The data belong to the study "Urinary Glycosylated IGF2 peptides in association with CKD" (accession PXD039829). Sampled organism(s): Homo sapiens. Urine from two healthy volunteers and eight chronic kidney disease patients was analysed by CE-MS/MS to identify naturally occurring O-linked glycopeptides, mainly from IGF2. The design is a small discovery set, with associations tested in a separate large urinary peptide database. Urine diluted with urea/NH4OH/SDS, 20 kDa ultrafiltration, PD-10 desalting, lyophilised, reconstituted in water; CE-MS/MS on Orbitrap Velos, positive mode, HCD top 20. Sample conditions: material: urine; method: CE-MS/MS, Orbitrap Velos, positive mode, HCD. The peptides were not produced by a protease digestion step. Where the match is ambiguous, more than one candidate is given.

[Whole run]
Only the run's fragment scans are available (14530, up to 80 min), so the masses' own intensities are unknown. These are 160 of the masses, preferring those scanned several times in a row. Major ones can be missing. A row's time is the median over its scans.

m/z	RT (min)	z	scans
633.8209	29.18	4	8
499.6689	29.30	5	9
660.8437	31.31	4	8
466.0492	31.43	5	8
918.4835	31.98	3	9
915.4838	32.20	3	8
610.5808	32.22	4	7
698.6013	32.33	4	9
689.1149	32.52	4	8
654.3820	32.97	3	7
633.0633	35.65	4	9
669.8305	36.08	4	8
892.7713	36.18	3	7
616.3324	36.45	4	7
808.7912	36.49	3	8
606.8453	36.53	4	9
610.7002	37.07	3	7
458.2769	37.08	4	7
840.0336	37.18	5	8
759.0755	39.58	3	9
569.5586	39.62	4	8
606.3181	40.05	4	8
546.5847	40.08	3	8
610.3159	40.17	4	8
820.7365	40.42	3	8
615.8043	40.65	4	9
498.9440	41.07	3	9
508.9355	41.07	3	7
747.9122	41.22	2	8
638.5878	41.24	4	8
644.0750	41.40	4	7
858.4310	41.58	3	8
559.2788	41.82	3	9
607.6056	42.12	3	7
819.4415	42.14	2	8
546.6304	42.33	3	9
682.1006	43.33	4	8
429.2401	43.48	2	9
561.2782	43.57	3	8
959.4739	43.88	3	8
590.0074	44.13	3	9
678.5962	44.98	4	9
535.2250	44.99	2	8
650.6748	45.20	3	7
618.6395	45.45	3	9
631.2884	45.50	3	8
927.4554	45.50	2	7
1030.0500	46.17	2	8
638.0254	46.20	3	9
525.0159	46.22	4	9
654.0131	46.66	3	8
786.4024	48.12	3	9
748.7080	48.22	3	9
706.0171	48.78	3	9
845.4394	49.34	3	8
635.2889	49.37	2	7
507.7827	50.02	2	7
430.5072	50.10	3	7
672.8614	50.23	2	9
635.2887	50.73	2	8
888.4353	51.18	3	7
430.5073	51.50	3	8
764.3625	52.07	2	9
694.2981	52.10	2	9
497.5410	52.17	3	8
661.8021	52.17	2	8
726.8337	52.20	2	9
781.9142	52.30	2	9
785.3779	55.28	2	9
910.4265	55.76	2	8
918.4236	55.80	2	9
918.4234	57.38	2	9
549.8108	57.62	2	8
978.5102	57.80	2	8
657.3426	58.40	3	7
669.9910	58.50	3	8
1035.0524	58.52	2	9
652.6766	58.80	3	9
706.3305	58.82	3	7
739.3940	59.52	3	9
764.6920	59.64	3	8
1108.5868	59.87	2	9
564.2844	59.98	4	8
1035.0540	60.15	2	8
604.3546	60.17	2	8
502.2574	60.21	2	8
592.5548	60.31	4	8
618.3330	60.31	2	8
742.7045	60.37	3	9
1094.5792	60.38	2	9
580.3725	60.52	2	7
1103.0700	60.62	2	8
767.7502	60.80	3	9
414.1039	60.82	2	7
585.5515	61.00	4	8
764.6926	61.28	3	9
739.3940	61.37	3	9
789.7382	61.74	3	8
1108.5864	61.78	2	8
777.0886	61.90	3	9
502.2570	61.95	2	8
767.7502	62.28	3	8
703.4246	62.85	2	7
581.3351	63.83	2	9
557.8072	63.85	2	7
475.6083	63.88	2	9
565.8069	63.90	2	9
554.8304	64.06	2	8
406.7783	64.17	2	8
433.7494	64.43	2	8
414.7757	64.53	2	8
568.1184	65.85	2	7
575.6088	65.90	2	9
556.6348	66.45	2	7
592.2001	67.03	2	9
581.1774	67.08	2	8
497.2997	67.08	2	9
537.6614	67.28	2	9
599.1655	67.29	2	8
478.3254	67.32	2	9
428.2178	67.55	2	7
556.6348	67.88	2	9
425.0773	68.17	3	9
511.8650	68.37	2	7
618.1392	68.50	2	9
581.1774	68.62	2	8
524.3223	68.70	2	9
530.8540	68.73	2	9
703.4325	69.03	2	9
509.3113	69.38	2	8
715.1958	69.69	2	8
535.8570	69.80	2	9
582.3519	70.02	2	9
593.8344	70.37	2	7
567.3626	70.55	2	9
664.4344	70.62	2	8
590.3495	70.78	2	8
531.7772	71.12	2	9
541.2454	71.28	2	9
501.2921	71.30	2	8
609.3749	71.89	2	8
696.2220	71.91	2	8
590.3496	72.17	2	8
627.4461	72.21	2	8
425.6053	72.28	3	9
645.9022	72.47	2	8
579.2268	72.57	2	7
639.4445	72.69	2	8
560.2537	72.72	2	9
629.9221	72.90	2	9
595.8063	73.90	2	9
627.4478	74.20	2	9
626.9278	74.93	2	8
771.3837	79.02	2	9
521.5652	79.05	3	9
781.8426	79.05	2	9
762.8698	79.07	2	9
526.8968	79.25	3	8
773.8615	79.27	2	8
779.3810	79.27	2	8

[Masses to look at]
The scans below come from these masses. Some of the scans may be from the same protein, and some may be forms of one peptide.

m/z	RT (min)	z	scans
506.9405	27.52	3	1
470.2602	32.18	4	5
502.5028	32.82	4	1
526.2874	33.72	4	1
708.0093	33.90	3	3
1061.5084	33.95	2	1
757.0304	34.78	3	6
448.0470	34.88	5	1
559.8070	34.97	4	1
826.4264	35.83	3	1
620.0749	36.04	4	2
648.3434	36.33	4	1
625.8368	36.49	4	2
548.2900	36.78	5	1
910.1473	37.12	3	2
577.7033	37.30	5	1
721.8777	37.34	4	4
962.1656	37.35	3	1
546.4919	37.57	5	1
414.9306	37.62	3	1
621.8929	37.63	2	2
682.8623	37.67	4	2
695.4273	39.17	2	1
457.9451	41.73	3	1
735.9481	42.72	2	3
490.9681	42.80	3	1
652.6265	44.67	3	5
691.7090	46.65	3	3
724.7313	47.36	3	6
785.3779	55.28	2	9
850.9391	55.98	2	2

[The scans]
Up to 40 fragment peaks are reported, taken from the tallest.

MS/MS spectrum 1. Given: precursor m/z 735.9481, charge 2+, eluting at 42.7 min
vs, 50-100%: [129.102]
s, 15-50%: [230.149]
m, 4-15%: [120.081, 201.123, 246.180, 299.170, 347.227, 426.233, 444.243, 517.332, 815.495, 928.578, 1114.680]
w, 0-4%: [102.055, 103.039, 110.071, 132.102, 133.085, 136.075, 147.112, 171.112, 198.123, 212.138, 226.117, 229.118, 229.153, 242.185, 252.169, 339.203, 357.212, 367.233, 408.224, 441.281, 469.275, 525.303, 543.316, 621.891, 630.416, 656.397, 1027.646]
Interpretation: DLKSVLGQLGITKV (very strong)
Assignments: 246.180 -> y2 +KV | 347.227 -> y3 +T | 517.332 -> y5 +GI | 630.416 -> y6 +L | 815.495 -> y8 +GQ | 928.578 -> y9 +L | 1027.646 -> y10 +V | 1114.680 -> y11 +S | 621.891 -> y12(2+) +K | 229.118 -> b2 +DL | 357.212 -> b3 +K | 444.243 -> b4 +S | 543.316 -> b5 +V | 656.397 -> b6 +L | 229.153 -> y2-17 | 339.203 -> b3-18 | 426.233 -> b4-18 | 525.303 -> b5-18 | 201.123 -> a2 | 299.170 -> internal-LGQ

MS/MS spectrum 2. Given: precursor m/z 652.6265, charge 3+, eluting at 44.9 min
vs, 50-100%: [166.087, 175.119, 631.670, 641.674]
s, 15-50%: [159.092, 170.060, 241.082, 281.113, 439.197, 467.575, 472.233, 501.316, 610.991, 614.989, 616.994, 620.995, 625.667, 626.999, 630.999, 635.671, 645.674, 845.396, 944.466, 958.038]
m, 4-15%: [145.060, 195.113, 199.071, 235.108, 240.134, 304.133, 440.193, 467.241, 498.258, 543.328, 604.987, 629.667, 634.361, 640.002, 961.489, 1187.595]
Interpretation: WERPFEVKDTEEEDF (strong)
Assignments: 166.087 -> y1 +F | 281.113 -> y2 +D | 472.233 -> b3 +WER | 845.396 -> b6 +PFE | 944.466 -> b7 +V | 1187.595 -> b9 +KD | 159.092 -> Imm-W

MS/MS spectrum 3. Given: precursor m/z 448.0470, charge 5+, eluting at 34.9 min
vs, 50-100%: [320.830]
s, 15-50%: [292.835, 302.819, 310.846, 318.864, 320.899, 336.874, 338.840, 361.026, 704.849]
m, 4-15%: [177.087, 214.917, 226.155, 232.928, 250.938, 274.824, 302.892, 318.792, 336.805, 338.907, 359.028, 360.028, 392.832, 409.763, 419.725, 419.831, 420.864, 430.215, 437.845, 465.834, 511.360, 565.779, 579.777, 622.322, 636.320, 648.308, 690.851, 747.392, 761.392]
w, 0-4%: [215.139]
Interpretation: LENEDRRSASLHLPKLSITG (strong)
Assignments: 177.087 -> y2 +TG | 579.777 -> b10(2+) | 636.320 -> b11(2+) +L | 704.849 -> b12(2+) +H | 761.392 -> b13(2+) +L | 215.139 -> a2

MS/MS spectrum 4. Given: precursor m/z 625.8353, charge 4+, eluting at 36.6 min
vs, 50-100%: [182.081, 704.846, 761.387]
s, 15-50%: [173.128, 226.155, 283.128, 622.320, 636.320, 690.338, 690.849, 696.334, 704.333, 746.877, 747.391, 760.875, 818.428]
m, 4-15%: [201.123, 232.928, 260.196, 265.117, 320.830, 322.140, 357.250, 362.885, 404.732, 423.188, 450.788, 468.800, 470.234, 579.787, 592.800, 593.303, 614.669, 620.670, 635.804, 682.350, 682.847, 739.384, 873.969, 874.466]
Compared with scan 3, this peptide measures about 264.11 Da heavier. Shared peaks include that scan's b10(2+), b11(2+), b12(2+) and b13(2+).
Interpretation: LENEDRRSASLHLPKLSITGTY (strong)
Assignments: 182.081 -> y1 +Y | 283.128 -> y2 +T | 579.787 -> b10(2+) | 636.320 -> b11(2+) +L | 704.846 -> b12(2+) +H | 470.234 -> b12(3+) | 761.387 -> b13(2+) +L | 873.969 -> b15(2+) +PK | 620.670 -> b16(3+) +L | 265.117 -> y2-18 | 322.140 -> y3-18 | 423.188 -> y4-18 | 696.334 -> b12-17(2+) | 173.128 -> internal-SL-28 | 201.123 -> internal-SL | 226.155 -> internal-PK | 874.466 -> b15(2+) iso1

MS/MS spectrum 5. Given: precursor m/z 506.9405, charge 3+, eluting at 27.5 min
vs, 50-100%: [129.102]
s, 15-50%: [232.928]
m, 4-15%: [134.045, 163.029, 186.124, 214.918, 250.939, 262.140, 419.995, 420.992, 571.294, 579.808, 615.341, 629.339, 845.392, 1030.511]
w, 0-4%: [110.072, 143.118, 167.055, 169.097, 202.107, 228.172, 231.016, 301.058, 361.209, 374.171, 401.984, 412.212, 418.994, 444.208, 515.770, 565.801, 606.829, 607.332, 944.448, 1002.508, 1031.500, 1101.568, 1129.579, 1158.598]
Interpretation: KGKWERPFEVKD (strong)
Assignments: 134.045 -> y1 +D | 262.140 -> y2 +K | 361.209 -> y3 +V | 186.124 -> b2 +KG | 629.339 -> b5 +KWE | 1158.598 -> b9 | 579.808 -> b9(2+) | 169.097 -> b2-17 | 571.294 -> b9-17(2+)

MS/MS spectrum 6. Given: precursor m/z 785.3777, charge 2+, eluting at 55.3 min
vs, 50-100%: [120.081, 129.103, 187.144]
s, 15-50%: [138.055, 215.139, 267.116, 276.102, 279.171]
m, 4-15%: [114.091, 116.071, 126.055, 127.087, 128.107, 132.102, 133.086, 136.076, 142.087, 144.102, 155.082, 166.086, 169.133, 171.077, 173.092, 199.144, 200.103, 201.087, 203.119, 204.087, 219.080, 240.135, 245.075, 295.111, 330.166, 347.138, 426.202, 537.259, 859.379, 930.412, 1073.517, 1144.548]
Interpretation: TIDEKGTEAAGAM[+15.9949]FL (strong)
Assignments: 132.102 -> y1 +L | 279.171 -> y2 +F | 426.202 -> y3 +M[+15.9949] | 215.139 -> b2 +TI | 330.166 -> b3 +D | 1073.517 -> b11 | 537.259 -> b11(2+) | 1144.548 -> b12 +A | 114.091 -> y1-18 | 187.144 -> a2 | 173.092 -> internal-EA-28 | 200.103 -> internal-AAG | 201.087 -> internal-EA | 219.080 -> internal-AM[+15.9949] | 245.075 -> internal-DE | 267.116 -> internal-M[+15.9949]F-28 | 276.102 -> internal-GAM[+15.9949] | 295.111 -> internal-M[+15.9949]F | 347.138 -> internal-AGAM[+15.9949] | 120.081 -> Imm-F

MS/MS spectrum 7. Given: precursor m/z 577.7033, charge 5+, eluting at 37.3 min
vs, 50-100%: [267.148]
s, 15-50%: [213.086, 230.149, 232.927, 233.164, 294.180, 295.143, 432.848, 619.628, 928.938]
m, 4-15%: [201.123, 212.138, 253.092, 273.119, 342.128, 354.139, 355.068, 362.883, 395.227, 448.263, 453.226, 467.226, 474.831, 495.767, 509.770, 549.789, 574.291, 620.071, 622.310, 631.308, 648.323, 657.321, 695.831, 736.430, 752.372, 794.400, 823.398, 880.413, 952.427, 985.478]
Interpretation: FFLPDEGKLQHLENELTHDIITKF (weak)
Assignments: 294.180 -> y2 +KF | 395.227 -> y3 +T | 736.430 -> y6 +DII | 295.143 -> b2 +FF | 648.323 -> b11-17(2+) | 267.148 -> a2 | 574.291 -> precursor-17(5+) | 342.128 -> internal-PDE | 354.139 -> internal-THD | 467.226 -> internal-LTHD

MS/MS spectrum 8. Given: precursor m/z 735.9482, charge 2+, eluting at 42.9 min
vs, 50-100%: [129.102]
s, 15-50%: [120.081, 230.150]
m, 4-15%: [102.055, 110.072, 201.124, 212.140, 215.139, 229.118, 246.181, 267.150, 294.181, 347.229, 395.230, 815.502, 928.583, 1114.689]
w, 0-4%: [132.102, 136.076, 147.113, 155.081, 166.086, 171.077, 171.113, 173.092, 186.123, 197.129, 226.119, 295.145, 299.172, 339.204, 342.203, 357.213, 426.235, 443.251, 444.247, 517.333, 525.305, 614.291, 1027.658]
Same precursor as scan 1 and at about the same time. Shared peaks include that scan's b4, y2, y3, y5, y8, y9, y10 and y11.
Interpretation: DLKSVLGQLGITKV (very strong)
Assignments: 246.181 -> y2 +KV | 347.229 -> y3 +T | 517.333 -> y5 +GI | 815.502 -> y8 +GQL | 928.583 -> y9 +L | 1027.658 -> y10 +V | 1114.689 -> y11 +S | 229.118 -> b2 +DL | 357.213 -> b3 +K | 444.247 -> b4 +S | 339.204 -> b3-18 | 426.235 -> b4-18 | 525.305 -> b5-18 | 201.124 -> a2 | 299.172 -> internal-LGQ

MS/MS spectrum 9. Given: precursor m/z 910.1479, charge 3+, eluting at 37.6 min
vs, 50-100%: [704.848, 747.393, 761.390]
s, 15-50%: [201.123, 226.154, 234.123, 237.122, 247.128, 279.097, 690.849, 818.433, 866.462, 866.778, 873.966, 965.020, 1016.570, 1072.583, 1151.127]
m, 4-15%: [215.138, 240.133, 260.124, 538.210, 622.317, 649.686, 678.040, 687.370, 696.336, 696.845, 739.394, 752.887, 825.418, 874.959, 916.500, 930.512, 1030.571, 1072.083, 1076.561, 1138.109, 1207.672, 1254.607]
Against scan 4, this peptide measures about 228.11 Da heavier. The peaks in common include scan 4's b12(2+), b13(2+) and b15(2+).
Interpretation: LENEDRRSASLHLPKLSITGTYDL (strong)
Assignments: 247.128 -> y2 +DL | 1207.672 -> y11 | 704.848 -> b12(2+) | 761.390 -> b13(2+) +L | 873.966 -> b15(2+) +PK | 930.512 -> b16(2+) +L | 1030.571 -> b18(2+) +SI | 1254.607 -> b11-17 | 696.336 -> b12-17(2+) | 752.887 -> b13-17(2+) | 965.020 -> b17-18(2+) | 1072.083 -> b19-18(2+) | 1072.583 -> b19-17(2+) | 1151.127 -> b21-18(2+) | 215.138 -> a2 | 201.123 -> internal-SL | 226.154 -> internal-PK | 260.124 -> internal-TGT | 279.097 -> internal-YD

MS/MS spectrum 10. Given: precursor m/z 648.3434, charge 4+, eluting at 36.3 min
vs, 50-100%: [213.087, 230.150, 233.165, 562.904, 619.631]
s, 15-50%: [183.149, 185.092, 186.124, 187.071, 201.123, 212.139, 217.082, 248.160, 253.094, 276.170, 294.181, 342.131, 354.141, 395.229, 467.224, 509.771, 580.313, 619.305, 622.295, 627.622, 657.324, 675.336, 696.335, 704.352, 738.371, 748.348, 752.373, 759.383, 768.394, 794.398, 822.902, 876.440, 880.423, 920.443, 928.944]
Interpretation: PDEGKLQHLENELTHDIITKFL (moderate); or LPDEGKLQHLENELTHDIITKF (very weak)
The evidence is split between these peptides.
Assignments, taking the likeliest candidate: 213.087 -> b2 +PD | 342.131 -> b3 +E | 768.394 -> b7 | 509.771 -> b9(2+) +HL | 752.373 -> b13(2+) | 928.944 -> b16(2+) +THD | 619.631 -> b16(3+) | 657.324 -> b17(3+) +I | 185.092 -> a2 | 354.141 -> internal-THD | 467.224 -> internal-LTHD

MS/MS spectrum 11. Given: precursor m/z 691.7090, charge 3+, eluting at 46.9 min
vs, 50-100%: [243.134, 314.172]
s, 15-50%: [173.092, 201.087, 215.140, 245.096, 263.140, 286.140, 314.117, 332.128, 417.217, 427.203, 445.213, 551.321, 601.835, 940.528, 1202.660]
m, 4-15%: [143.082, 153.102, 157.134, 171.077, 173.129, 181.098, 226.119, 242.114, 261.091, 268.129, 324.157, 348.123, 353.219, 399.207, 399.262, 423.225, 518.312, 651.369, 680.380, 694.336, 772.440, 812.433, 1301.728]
Interpretation: LEAIPM[+15.9949]SIPPEVKFNKPF (weak)
Assignments: 263.140 -> y2 +PF | 1202.660 -> y10 | 601.835 -> y10(2+) | 243.134 -> b2 +LE | 314.172 -> b3 +A | 215.140 -> a2 | 314.117 -> internal-PM[+15.9949]S-18 | 324.157 -> internal-PPE | 332.128 -> internal-PM[+15.9949]S | 423.225 -> internal-PPEV | 445.213 -> internal-IPM[+15.9949]S | 518.312 -> internal-KFNK | 551.321 -> internal-PPEVK

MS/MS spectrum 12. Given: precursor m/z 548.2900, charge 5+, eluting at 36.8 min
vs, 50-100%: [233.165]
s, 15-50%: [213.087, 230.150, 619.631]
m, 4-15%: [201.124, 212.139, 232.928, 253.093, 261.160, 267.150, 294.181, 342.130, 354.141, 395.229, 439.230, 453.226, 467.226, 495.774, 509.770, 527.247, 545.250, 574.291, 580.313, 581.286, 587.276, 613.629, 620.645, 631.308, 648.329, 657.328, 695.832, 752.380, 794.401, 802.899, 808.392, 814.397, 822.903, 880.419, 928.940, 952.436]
Interpretation: FLPDEGKLQHLENELTHDIITKF (weak)
Assignments: 294.181 -> y2 +KF | 395.229 -> y3 +T | 261.160 -> b2 +FL | 657.328 -> y11-17(2+) | 574.291 -> b10-18(2+) | 752.380 -> b13-18(2+) | 233.165 -> a2 | 342.130 -> internal-PDE | 354.141 -> internal-THD | 467.226 -> internal-LTHD | 527.247 -> internal-PDEGK

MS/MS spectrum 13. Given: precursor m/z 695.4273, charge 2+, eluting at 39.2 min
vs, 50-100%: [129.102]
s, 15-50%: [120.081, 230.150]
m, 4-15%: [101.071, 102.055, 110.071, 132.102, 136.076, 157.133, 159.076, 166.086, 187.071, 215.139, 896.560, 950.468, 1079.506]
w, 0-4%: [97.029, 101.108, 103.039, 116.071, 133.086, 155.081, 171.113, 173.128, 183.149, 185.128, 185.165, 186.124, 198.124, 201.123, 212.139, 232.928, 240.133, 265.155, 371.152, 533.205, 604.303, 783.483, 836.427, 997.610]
Interpretation: KSVLGQLGITKVF (strong)
Assignments: 166.086 -> y1 +F | 265.155 -> y2 +V | 783.483 -> b8 | 896.560 -> b9 +I | 997.610 -> b10 +T | 198.124 -> b2-18 | 101.108 -> a1 | 101.071 -> Imm-Q | 120.081 -> Imm-F

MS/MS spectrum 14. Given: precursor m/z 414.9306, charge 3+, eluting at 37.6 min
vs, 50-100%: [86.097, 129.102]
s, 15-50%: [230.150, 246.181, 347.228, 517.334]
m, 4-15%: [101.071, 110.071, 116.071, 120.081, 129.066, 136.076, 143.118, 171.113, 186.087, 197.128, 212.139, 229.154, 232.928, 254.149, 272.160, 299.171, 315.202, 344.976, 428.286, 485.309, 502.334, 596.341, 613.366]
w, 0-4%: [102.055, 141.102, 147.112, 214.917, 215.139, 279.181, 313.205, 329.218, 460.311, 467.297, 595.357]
Relative to scan 1, this peptide measures about 228.11 Da lighter. Recurring here: scan 1's y2, y3 and y5. Moved by the same mass: scan 1's b5 to 315.202 (b3 here), b6 to 428.286 (b4 here).
Interpretation: KSVLGQLGITKV (very strong)
Assignments: 246.181 -> y2 +KV | 347.228 -> y3 +T | 460.311 -> y4 +I | 517.334 -> y5 +G | 315.202 -> b3 +KSV | 428.286 -> b4 +L | 485.309 -> b5 +G | 613.366 -> b6 +Q | 229.154 -> y2-17 | 329.218 -> y3-18 | 467.297 -> b5-18 | 595.357 -> b6-18 | 596.341 -> b6-17 | 143.118 -> internal-LG-28 | 171.113 -> internal-LG | 186.087 -> internal-GQ | 197.128 -> internal-IT-18 | 212.139 -> internal-TK-18 | 215.139 -> internal-IT | 230.150 -> internal-TK | 254.149 -> internal-GIT-18 | 272.160 -> internal-GIT | 299.171 -> internal-LGQ | 86.097 -> Imm-L/I | 101.071 -> Imm-Q

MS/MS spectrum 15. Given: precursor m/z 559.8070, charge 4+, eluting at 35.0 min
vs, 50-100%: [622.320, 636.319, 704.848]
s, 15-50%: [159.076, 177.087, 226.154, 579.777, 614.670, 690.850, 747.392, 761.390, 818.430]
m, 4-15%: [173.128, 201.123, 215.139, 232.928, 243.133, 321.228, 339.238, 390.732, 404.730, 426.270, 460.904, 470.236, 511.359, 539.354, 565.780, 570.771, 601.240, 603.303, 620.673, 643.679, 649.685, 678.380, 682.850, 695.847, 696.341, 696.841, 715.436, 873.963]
The same neutral mass as scan 3, at another charge and at about the same time. The peaks in common include that scan's b10(2+), b11(2+), b12(2+), b13(2+) and y2.
Interpretation: LENEDRRSASLHLPKLSITG (very strong)
Assignments: 177.087 -> y2 +TG | 715.436 -> y7 | 243.133 -> b2 +LE | 601.240 -> b5 +NED | 579.777 -> b10(2+) | 636.319 -> b11(2+) +L | 704.848 -> b12(2+) +H | 470.236 -> b12(3+) | 761.390 -> b13(2+) +L | 873.963 -> b15(2+) +PK | 620.673 -> b16(3+) +L | 649.685 -> b17(3+) +S | 159.076 -> y2-18 | 570.771 -> b10-18(2+) | 695.847 -> b12-18(2+) | 696.341 -> b12-17(2+) | 215.139 -> a2 | 173.128 -> internal-SL-28 | 201.123 -> internal-SL | 226.154 -> internal-PK | 339.238 -> internal-LPK | 426.270 -> internal-PKLS | 539.354 -> internal-PKLSI | 696.841 -> b12-17(2+) iso1

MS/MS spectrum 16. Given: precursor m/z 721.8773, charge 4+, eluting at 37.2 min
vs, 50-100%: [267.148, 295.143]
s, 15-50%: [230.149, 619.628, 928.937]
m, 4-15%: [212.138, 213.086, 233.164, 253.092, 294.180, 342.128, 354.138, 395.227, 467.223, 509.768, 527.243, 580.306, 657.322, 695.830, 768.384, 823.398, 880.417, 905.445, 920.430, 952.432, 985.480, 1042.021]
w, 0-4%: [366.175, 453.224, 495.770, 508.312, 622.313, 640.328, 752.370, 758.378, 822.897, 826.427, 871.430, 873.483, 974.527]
Interpretation: FFLPDEGKLQHLENELTHDIITKF (strong)
Assignments: 294.180 -> y2 +KF | 395.227 -> y3 +T | 508.312 -> y4 +I | 873.483 -> y7 +HDI | 974.527 -> y8 +T | 826.427 -> y21(3+) | 295.143 -> b2 +FF | 267.148 -> a2 | 212.138 -> internal-TK-18 | 213.086 -> internal-PD | 230.149 -> internal-TK | 253.092 -> internal-HD | 342.128 -> internal-PDE | 354.138 -> internal-THD | 366.175 -> internal-HDI | 467.223 -> internal-LTHD | 527.243 -> internal-PDEGK | 640.328 -> internal-PDEGKL

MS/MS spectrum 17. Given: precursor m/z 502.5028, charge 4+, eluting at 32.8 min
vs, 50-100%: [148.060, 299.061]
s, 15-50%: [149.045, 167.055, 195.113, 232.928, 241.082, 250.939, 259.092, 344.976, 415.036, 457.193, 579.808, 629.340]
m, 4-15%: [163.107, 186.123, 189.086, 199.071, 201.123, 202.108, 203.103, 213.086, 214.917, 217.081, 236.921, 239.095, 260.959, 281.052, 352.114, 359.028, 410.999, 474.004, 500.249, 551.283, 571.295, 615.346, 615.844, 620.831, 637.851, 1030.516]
Against scan 5, this peptide measures about 488.18 Da heavier. Recurring here: scan 5's b2, b5 and b9(2+).
Interpretation: KGKWERPFEVKDTEEE (strong)
Assignments: 148.060 -> y1 +E | 186.123 -> b2 +KG | 629.340 -> b5 +KWE | 579.808 -> b9(2+) | 259.092 -> y2-18 | 571.295 -> b9-17(2+) | 620.831 -> b10-17(2+)

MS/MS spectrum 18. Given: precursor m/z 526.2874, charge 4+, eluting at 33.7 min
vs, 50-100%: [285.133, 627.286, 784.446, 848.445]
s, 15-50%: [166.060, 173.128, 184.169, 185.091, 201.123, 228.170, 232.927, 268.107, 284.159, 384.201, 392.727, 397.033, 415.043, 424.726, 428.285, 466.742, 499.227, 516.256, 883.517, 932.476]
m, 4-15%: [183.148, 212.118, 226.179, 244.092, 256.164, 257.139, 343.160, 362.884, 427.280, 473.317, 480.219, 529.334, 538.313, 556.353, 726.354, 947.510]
Interpretation: FHVDQVTTVKVPMM[+15.9949]KRLG (weak); or FHVDQVTTVKVPM[+15.9949]MKRLG (weak)
Same sequence; the site is what is uncertain.
Assignments, taking the likeliest candidate: 473.317 -> y4 | 848.445 -> y7 +PMM[+15.9949] | 424.726 -> y7(2+) | 947.510 -> y8 +V | 538.313 -> y9(2+) +K | 285.133 -> b2 +FH | 384.201 -> b3 +V | 499.227 -> b4 +D | 627.286 -> b5 +Q | 726.354 -> b6 +V | 556.353 -> y5-64 | 784.446 -> y7-64 | 392.727 -> y7-64(2+) | 883.517 -> y8-64 | 257.139 -> a2 | 343.160 -> internal-VDQ | 428.285 -> internal-TVKV | 480.219 -> internal-HVDQ

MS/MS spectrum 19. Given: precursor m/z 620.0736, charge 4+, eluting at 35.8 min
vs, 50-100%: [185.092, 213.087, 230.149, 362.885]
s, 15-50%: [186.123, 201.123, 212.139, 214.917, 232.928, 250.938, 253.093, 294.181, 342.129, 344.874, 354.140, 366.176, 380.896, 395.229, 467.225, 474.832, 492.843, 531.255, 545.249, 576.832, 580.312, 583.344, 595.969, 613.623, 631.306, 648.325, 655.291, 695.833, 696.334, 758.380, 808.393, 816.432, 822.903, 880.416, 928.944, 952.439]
Interpretation: PDEGKLQHLENELTHDIITKF (strong)
Assignments: 294.181 -> y2 +KF | 395.229 -> y3 +T | 213.087 -> b2 +PD | 342.129 -> b3 +E | 631.306 -> b11(2+) | 695.833 -> b12(2+) +E | 928.944 -> b16(2+) | 185.092 -> a2 | 354.140 -> internal-THD | 366.176 -> internal-HDI | 467.225 -> internal-LTHD | 696.334 -> b12(2+) iso1

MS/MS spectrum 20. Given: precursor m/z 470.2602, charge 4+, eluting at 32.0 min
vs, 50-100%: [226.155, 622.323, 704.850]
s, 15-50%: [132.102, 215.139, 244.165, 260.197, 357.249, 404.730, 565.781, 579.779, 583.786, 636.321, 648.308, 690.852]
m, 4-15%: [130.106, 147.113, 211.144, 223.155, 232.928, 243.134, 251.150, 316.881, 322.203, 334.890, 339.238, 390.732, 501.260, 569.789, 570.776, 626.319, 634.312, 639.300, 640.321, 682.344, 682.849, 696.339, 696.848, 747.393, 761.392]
Against scan 3, this peptide measures about 358.19 Da lighter. Shared peaks include scan 3's b10(2+), b11(2+), b12(2+) and b13(2+).
Interpretation: LENEDRRSASLHLPKL (strong)
Assignments: 132.102 -> y1 +L | 260.197 -> y2 +K | 357.249 -> y3 +P | 243.134 -> b2 +LE | 579.779 -> b10(2+) | 636.321 -> b11(2+) +L | 704.850 -> b12(2+) +H | 761.392 -> b13(2+) +L | 339.238 -> y3-18 | 570.776 -> b10-18(2+) | 696.339 -> b12-17(2+) | 215.139 -> a2

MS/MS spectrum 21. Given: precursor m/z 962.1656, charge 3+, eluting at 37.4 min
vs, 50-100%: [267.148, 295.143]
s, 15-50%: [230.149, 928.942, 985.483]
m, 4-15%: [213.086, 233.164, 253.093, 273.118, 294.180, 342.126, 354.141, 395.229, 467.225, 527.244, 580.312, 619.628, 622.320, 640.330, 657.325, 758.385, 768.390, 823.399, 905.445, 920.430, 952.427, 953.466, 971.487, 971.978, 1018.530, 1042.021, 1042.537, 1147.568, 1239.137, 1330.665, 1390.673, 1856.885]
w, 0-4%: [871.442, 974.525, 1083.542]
The same neutral mass as scan 16, in a different charge state and at about the same time. The peaks in common include scan 16's b2, y2, y3 and y8.
Interpretation: FFLPDEGKLQHLENELTHDIITKF (weak)
Assignments: 294.180 -> y2 +KF | 395.229 -> y3 +T | 974.525 -> y8 | 1239.137 -> y21(2+) | 295.143 -> b2 +FF | 267.148 -> a2 | 213.086 -> internal-PD | 230.149 -> internal-TK | 253.093 -> internal-HD | 342.126 -> internal-PDE | 354.141 -> internal-THD | 467.225 -> internal-LTHD | 527.244 -> internal-PDEGK | 640.330 -> internal-PDEGKL

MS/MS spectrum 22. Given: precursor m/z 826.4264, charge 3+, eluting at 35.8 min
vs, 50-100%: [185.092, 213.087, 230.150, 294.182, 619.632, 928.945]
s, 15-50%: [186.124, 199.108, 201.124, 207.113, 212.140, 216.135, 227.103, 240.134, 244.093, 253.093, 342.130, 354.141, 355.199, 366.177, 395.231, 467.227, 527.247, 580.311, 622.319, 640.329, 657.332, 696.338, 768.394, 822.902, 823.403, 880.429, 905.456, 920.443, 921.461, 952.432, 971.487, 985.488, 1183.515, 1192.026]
The same neutral mass as scan 19, at another charge and at about the same time. The peaks in common include scan 19's b2, b3, b16(2+), y2 and y3.
Interpretation: PDEGKLQHLENELTHDIITKF (very strong)
Assignments: 294.182 -> y2 +KF | 395.231 -> y3 +T | 213.087 -> b2 +PD | 342.130 -> b3 +E | 527.247 -> b5 +GK | 640.329 -> b6 +L | 768.394 -> b7 +Q | 905.456 -> b8 +H | 928.945 -> b16(2+) | 985.488 -> b17(2+) +I | 622.319 -> b6-18 | 185.092 -> a2 | 354.141 -> internal-THD | 366.177 -> internal-HDI | 467.227 -> internal-LTHD

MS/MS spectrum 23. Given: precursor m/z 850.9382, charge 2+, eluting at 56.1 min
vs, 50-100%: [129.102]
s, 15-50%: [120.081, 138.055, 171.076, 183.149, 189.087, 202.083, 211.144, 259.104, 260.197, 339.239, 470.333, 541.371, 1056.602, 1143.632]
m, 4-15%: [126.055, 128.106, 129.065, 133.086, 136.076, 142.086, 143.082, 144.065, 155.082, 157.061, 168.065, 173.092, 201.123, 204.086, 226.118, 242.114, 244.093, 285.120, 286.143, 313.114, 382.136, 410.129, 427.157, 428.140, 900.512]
Interpretation: SNGADLSGVTEEAPLKL (very strong)
Assignments: 260.197 -> y2 +KL | 470.333 -> y4 +PL | 541.371 -> y5 +A | 900.512 -> y8 +TEE | 1056.602 -> y10 +GV | 1143.632 -> y11 +S | 202.083 -> b2 +SN | 259.104 -> b3 +G | 313.114 -> b4-17 | 427.157 -> b5-18 | 428.140 -> b5-17 | 244.093 -> internal-GAD | 339.239 -> internal-PLK

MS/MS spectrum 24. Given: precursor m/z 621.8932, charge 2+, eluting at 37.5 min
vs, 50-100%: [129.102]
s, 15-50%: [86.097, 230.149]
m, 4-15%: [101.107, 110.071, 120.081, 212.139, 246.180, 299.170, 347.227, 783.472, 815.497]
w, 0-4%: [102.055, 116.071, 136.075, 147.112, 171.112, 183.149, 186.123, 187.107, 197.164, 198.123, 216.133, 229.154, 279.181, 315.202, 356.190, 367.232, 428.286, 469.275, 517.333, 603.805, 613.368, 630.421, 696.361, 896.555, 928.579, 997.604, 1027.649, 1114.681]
The same neutral mass as scan 14, at another charge and at about the same time. Recurring here: that scan's b3, b4, b6, y2, y3 and y5.
Interpretation: KSVLGQLGITKV (very strong)
Assignments: 246.180 -> y2 +KV | 347.227 -> y3 +T | 517.333 -> y5 +GI | 630.421 -> y6 +L | 815.497 -> y8 +GQ | 928.579 -> y9 +L | 1027.649 -> y10 +V | 1114.681 -> y11 +S | 216.133 -> b2 +KS | 315.202 -> b3 +V | 428.286 -> b4 +L | 613.368 -> b6 +GQ | 783.472 -> b8 +LG | 896.555 -> b9 +I | 997.604 -> b10 +T | 229.154 -> y2-17 | 198.123 -> b2-18 | 101.107 -> a1 | 299.170 -> internal-LGQ | 356.190 -> internal-GQLG | 86.097 -> Imm-L/I

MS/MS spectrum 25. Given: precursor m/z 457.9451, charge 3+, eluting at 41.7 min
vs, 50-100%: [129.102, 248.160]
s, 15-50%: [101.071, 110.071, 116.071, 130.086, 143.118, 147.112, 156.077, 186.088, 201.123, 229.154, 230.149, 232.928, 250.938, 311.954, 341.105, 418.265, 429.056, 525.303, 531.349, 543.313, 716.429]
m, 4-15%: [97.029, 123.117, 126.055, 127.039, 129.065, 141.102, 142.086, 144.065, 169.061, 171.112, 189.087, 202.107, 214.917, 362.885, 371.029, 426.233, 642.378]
Against scan 1, the neutral mass is about 99.07 Da lighter. Shared peaks include scan 1's b5. Moved by the same mass: scan 1's y2 to 147.112 (y1 here), y3 to 248.160 (y2 here), y5 to 418.265 (y4 here), y6 to 531.349 (y5 here), y8 to 716.429 (y7 here).
Interpretation: DLKSVLGQLGITK (very strong)
Assignments: 147.112 -> y1 +K | 248.160 -> y2 +T | 418.265 -> y4 +GI | 531.349 -> y5 +L | 716.429 -> y7 +GQ | 543.313 -> b5 | 129.102 -> y1-18 | 130.086 -> y1-17 | 230.149 -> y2-18 | 116.071 -> y2-17(2+) | 642.378 -> y6-17 | 426.233 -> b4-18 | 525.303 -> b5-18 | 201.123 -> a2 | 101.071 -> Imm-Q

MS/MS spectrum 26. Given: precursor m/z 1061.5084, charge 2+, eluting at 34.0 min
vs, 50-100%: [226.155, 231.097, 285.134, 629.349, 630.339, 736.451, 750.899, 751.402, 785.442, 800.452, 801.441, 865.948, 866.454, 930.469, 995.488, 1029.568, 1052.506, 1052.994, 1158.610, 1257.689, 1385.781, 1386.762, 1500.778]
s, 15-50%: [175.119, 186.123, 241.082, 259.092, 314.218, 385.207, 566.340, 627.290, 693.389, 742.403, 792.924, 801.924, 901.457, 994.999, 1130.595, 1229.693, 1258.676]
Relative to scan 5, this peptide measures about 603.20 Da heavier. The peaks in common include scan 5's b2, b5 and b9.
Interpretation: KGKWERPFEVKDTEEED (very strong)
Assignments: 186.123 -> b2 +KG | 314.218 -> b3 +K | 629.349 -> b5 +WE | 785.442 -> b6 +R | 1029.568 -> b8 +PF | 1158.610 -> b9 +E | 1257.689 -> b10 +V | 1385.781 -> b11 +K | 693.389 -> b11(2+) | 1500.778 -> b12 +D | 750.899 -> b12(2+) | 801.441 -> b13(2+) +T | 865.948 -> b14(2+) +E | 930.469 -> b15(2+) +E | 994.999 -> b16(2+) +E | 742.403 -> b12-17(2+) | 792.924 -> b13-17(2+) | 1052.506 -> precursor-18(2+) | 1052.994 -> precursor-17(2+) | 231.097 -> internal-TE | 241.082 -> internal-EE-18 | 259.092 -> internal-EE | 751.402 -> b12(2+) iso1 | 866.454 -> b14(2+) iso1

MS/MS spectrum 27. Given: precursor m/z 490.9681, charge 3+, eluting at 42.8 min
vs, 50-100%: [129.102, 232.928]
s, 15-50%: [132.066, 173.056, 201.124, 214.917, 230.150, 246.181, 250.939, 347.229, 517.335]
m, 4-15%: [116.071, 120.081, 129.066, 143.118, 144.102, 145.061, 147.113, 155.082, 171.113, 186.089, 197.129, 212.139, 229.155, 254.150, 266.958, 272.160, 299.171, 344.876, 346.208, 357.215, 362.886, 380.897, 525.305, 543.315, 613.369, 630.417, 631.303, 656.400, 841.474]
Same neutral mass as scan 8, at another charge and at about the same time. Recurring here: scan 8's b3, y2, y3 and y5.
Interpretation: DLKSVLGQLGITKV (very strong)
Assignments: 246.181 -> y2 +KV | 347.229 -> y3 +T | 517.335 -> y5 +GI | 630.417 -> y6 +L | 357.215 -> b3 +DLK | 543.315 -> b5 +SV | 272.160 -> b5(2+) | 656.400 -> b6 +L | 841.474 -> b8 +GQ | 613.369 -> b12(2+) | 229.155 -> y2-17 | 525.305 -> b5-18 | 201.124 -> a2 | 299.171 -> internal-LGQ

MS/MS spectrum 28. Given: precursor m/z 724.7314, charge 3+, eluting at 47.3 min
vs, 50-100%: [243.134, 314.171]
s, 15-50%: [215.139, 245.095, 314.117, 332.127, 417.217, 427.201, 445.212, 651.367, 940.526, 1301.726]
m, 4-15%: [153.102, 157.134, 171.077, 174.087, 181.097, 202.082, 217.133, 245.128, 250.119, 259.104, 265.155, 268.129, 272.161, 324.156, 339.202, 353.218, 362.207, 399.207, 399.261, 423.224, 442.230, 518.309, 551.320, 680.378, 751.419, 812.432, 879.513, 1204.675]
Interpretation: LEAIPM[+15.9949]SIPPEVKFNKPFV (strong)
Assignments: 265.155 -> y2 +FV | 362.207 -> y3 +P | 751.419 -> y6 +FNK | 879.513 -> y7 +K | 1204.675 -> y10 +PEV | 1301.726 -> y11 +P | 651.367 -> y11(2+) | 243.134 -> b2 +LE | 314.171 -> b3 +A | 215.139 -> a2 | 217.133 -> internal-PF-28 | 245.095 -> internal-PM[+15.9949] | 245.128 -> internal-PF | 314.117 -> internal-PM[+15.9949]S-18 | 324.156 -> internal-PPE | 332.127 -> internal-PM[+15.9949]S | 423.224 -> internal-PPEV | 445.212 -> internal-IPM[+15.9949]S | 518.309 -> internal-KFNK | 551.320 -> internal-PPEVK

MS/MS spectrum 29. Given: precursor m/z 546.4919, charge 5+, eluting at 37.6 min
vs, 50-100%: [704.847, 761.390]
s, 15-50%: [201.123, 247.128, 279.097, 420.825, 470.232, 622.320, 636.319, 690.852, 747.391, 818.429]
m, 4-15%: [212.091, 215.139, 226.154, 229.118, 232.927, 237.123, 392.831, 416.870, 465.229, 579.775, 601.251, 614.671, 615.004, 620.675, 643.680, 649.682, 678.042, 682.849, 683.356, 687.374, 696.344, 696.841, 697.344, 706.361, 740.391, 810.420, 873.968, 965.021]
Same neutral mass as scan 9, at another charge and at about the same time. The peaks in common include scan 9's b12(2+), b13(2+), b15(2+) and y2.
Interpretation: LENEDRRSASLHLPKLSITGTYDL (strong)
Assignments: 247.128 -> y2 +DL | 601.251 -> b5 | 579.775 -> b10(2+) | 636.319 -> b11(2+) +L | 704.847 -> b12(2+) +H | 470.232 -> b12(3+) | 761.390 -> b13(2+) +L | 873.968 -> b15(2+) +PK | 620.675 -> b16(3+) +L | 649.682 -> b17(3+) +S | 687.374 -> b18(3+) +I | 229.118 -> y2-18 | 696.344 -> b12-17(2+) | 965.021 -> b17-18(2+) | 215.139 -> a2 | 201.123 -> internal-SL | 226.154 -> internal-PK | 279.097 -> internal-YD | 696.841 -> b12-17(2+) iso1 | 697.344 -> b12-17(2+) iso2

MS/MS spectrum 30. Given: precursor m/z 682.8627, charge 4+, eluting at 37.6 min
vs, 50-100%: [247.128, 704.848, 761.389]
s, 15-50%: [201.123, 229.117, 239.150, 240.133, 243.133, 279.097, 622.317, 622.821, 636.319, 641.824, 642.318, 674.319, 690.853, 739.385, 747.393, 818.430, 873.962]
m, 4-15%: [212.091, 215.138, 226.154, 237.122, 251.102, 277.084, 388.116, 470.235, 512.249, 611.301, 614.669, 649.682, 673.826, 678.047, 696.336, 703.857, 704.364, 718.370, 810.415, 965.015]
The same neutral mass as scan 9, at another charge and at about the same time. The peaks in common include scan 9's b12(2+), b13(2+), b15(2+) and y2.
Interpretation: LENEDRRSASLHLPKLSITGTYDL (strong)
Assignments: 247.128 -> y2 +DL | 243.133 -> b2 +LE | 636.319 -> b11(2+) | 704.848 -> b12(2+) +H | 470.235 -> b12(3+) | 761.389 -> b13(2+) +L | 873.962 -> b15(2+) +PK | 649.682 -> b17(3+) +LS | 229.117 -> y2-18 | 696.336 -> b12-17(2+) | 965.015 -> b17-18(2+) | 215.138 -> a2 | 201.123 -> internal-SL | 226.154 -> internal-PK | 251.102 -> internal-YD-28 | 279.097 -> internal-YD

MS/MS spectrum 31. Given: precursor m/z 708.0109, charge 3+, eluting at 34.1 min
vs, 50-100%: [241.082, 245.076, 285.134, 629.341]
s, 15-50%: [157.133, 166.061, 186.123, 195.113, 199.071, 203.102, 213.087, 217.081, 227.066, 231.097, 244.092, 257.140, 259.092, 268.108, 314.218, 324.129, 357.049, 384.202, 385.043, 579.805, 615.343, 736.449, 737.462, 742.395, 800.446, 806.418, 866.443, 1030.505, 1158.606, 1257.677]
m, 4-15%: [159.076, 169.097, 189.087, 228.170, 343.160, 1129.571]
Same neutral mass as scan 26, in a different charge state and at about the same time. The peaks in common include scan 26's b2, b3, b5, b9 and b10.
Interpretation: KGKWERPFEVKDTEEED (strong)
Assignments: 186.123 -> b2 +KG | 314.218 -> b3 +K | 629.341 -> b5 +WE | 1158.606 -> b9 | 579.805 -> b9(2+) | 1257.677 -> b10 +V | 245.076 -> y2-18 | 169.097 -> b2-17 | 742.395 -> b12-17(2+)

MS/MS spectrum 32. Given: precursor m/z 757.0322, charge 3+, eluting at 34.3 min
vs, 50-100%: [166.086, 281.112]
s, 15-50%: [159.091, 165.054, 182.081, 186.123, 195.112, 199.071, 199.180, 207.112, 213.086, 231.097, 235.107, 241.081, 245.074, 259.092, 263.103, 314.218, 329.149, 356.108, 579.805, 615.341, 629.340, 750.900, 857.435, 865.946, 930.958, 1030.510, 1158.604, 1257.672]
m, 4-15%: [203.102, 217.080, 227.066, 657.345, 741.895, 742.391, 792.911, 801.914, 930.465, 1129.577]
Relative to scan 31, this peptide measures about 147.06 Da heavier. Shared peaks include that scan's b2, b3, b5, b9, b9(2+) and b10.
Interpretation: KGKWERPFEVKDTEEEDF (very strong)
Assignments: 166.086 -> y1 +F | 281.112 -> y2 +D | 186.123 -> b2 +KG | 314.218 -> b3 +K | 629.340 -> b5 +WE | 1158.604 -> b9 | 579.805 -> b9(2+) | 1257.672 -> b10 +V | 750.900 -> b12(2+) +KD | 865.946 -> b14(2+) +TE | 930.465 -> b15(2+) +E | 263.103 -> y2-18 | 741.895 -> b12-18(2+) | 742.391 -> b12-17(2+) | 792.911 -> b13-17(2+) | 857.435 -> b14-17(2+) | 199.071 -> internal-DT-18 | 203.102 -> internal-TE-28 | 213.086 -> internal-TE-18 | 217.080 -> internal-DT | 227.066 -> internal-ED-18 | 231.097 -> internal-TE | 241.081 -> internal-EE-18 | 245.074 -> internal-ED | 259.092 -> internal-EE | 159.091 -> Imm-W

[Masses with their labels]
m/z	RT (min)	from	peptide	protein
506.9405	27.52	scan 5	KGKWERPFEVKD	SERPINA1
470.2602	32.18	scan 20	LENEDRRSASLHLPKL	SERPINA1
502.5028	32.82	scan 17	KGKWERPFEVKDTEEE	SERPINA1
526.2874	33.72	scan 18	FHVDQVTTVKVPMM[+15.9949]KRLG (site uncertain)	SERPINA1
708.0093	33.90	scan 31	KGKWERPFEVKDTEEED	SERPINA1
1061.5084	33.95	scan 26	KGKWERPFEVKDTEEED	SERPINA1
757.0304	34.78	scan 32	KGKWERPFEVKDTEEEDF	SERPINA1
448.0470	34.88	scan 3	LENEDRRSASLHLPKLSITG	SERPINA1
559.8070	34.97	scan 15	LENEDRRSASLHLPKLSITG	SERPINA1
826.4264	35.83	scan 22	PDEGKLQHLENELTHDIITKF	SERPINA1
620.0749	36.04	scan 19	PDEGKLQHLENELTHDIITKF	SERPINA1
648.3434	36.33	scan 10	PDEGKLQHLENELTHDIITKFL (uncertain)	SERPINA1, if the peptide is right
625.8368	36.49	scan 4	LENEDRRSASLHLPKLSITGTY	SERPINA1
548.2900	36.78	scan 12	FLPDEGKLQHLENELTHDIITKF (uncertain)	SERPINA1, if the peptide is right
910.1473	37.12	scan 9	LENEDRRSASLHLPKLSITGTYDL	SERPINA1
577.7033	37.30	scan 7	FFLPDEGKLQHLENELTHDIITKF (uncertain)	SERPINA1, if the peptide is right
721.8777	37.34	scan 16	FFLPDEGKLQHLENELTHDIITKF	SERPINA1
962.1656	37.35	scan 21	FFLPDEGKLQHLENELTHDIITKF (uncertain)	SERPINA1, if the peptide is right
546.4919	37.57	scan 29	LENEDRRSASLHLPKLSITGTYDL	SERPINA1
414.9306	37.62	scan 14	KSVLGQLGITKV	SERPINA1
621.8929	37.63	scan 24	KSVLGQLGITKV	SERPINA1
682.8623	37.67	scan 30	LENEDRRSASLHLPKLSITGTYDL	SERPINA1
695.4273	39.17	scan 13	KSVLGQLGITKVF	SERPINA1
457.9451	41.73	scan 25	DLKSVLGQLGITK	SERPINA1
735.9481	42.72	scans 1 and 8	DLKSVLGQLGITKV	SERPINA1
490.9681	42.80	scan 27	DLKSVLGQLGITKV	SERPINA1
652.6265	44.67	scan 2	WERPFEVKDTEEEDF	SERPINA1
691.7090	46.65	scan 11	LEAIPM[+15.9949]SIPPEVKFNKPF (uncertain)	SERPINA1, if the peptide is right
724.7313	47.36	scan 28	LEAIPM[+15.9949]SIPPEVKFNKPFV	SERPINA1
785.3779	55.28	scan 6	TIDEKGTEAAGAM[+15.9949]FL	SERPINA1
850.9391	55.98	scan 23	SNGADLSGVTEEAPLKL	SERPINA1

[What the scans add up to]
- Scans 1, 2, 3, 4, 5, 6, 8, 9, 13, 14, 15, 16, 17, 18, 19, 20, 22, 23, 24, 25, 26, 27, 28, 29, 30, 31 and 32: 19 peptides of Alpha-1-antitrypsin (SERPINA1, P01009). These scans cover residues 215-249, 276-353 and 363-395 of its 418 residues. Scans 7, 10, 11, 12 and 21 may belong here too.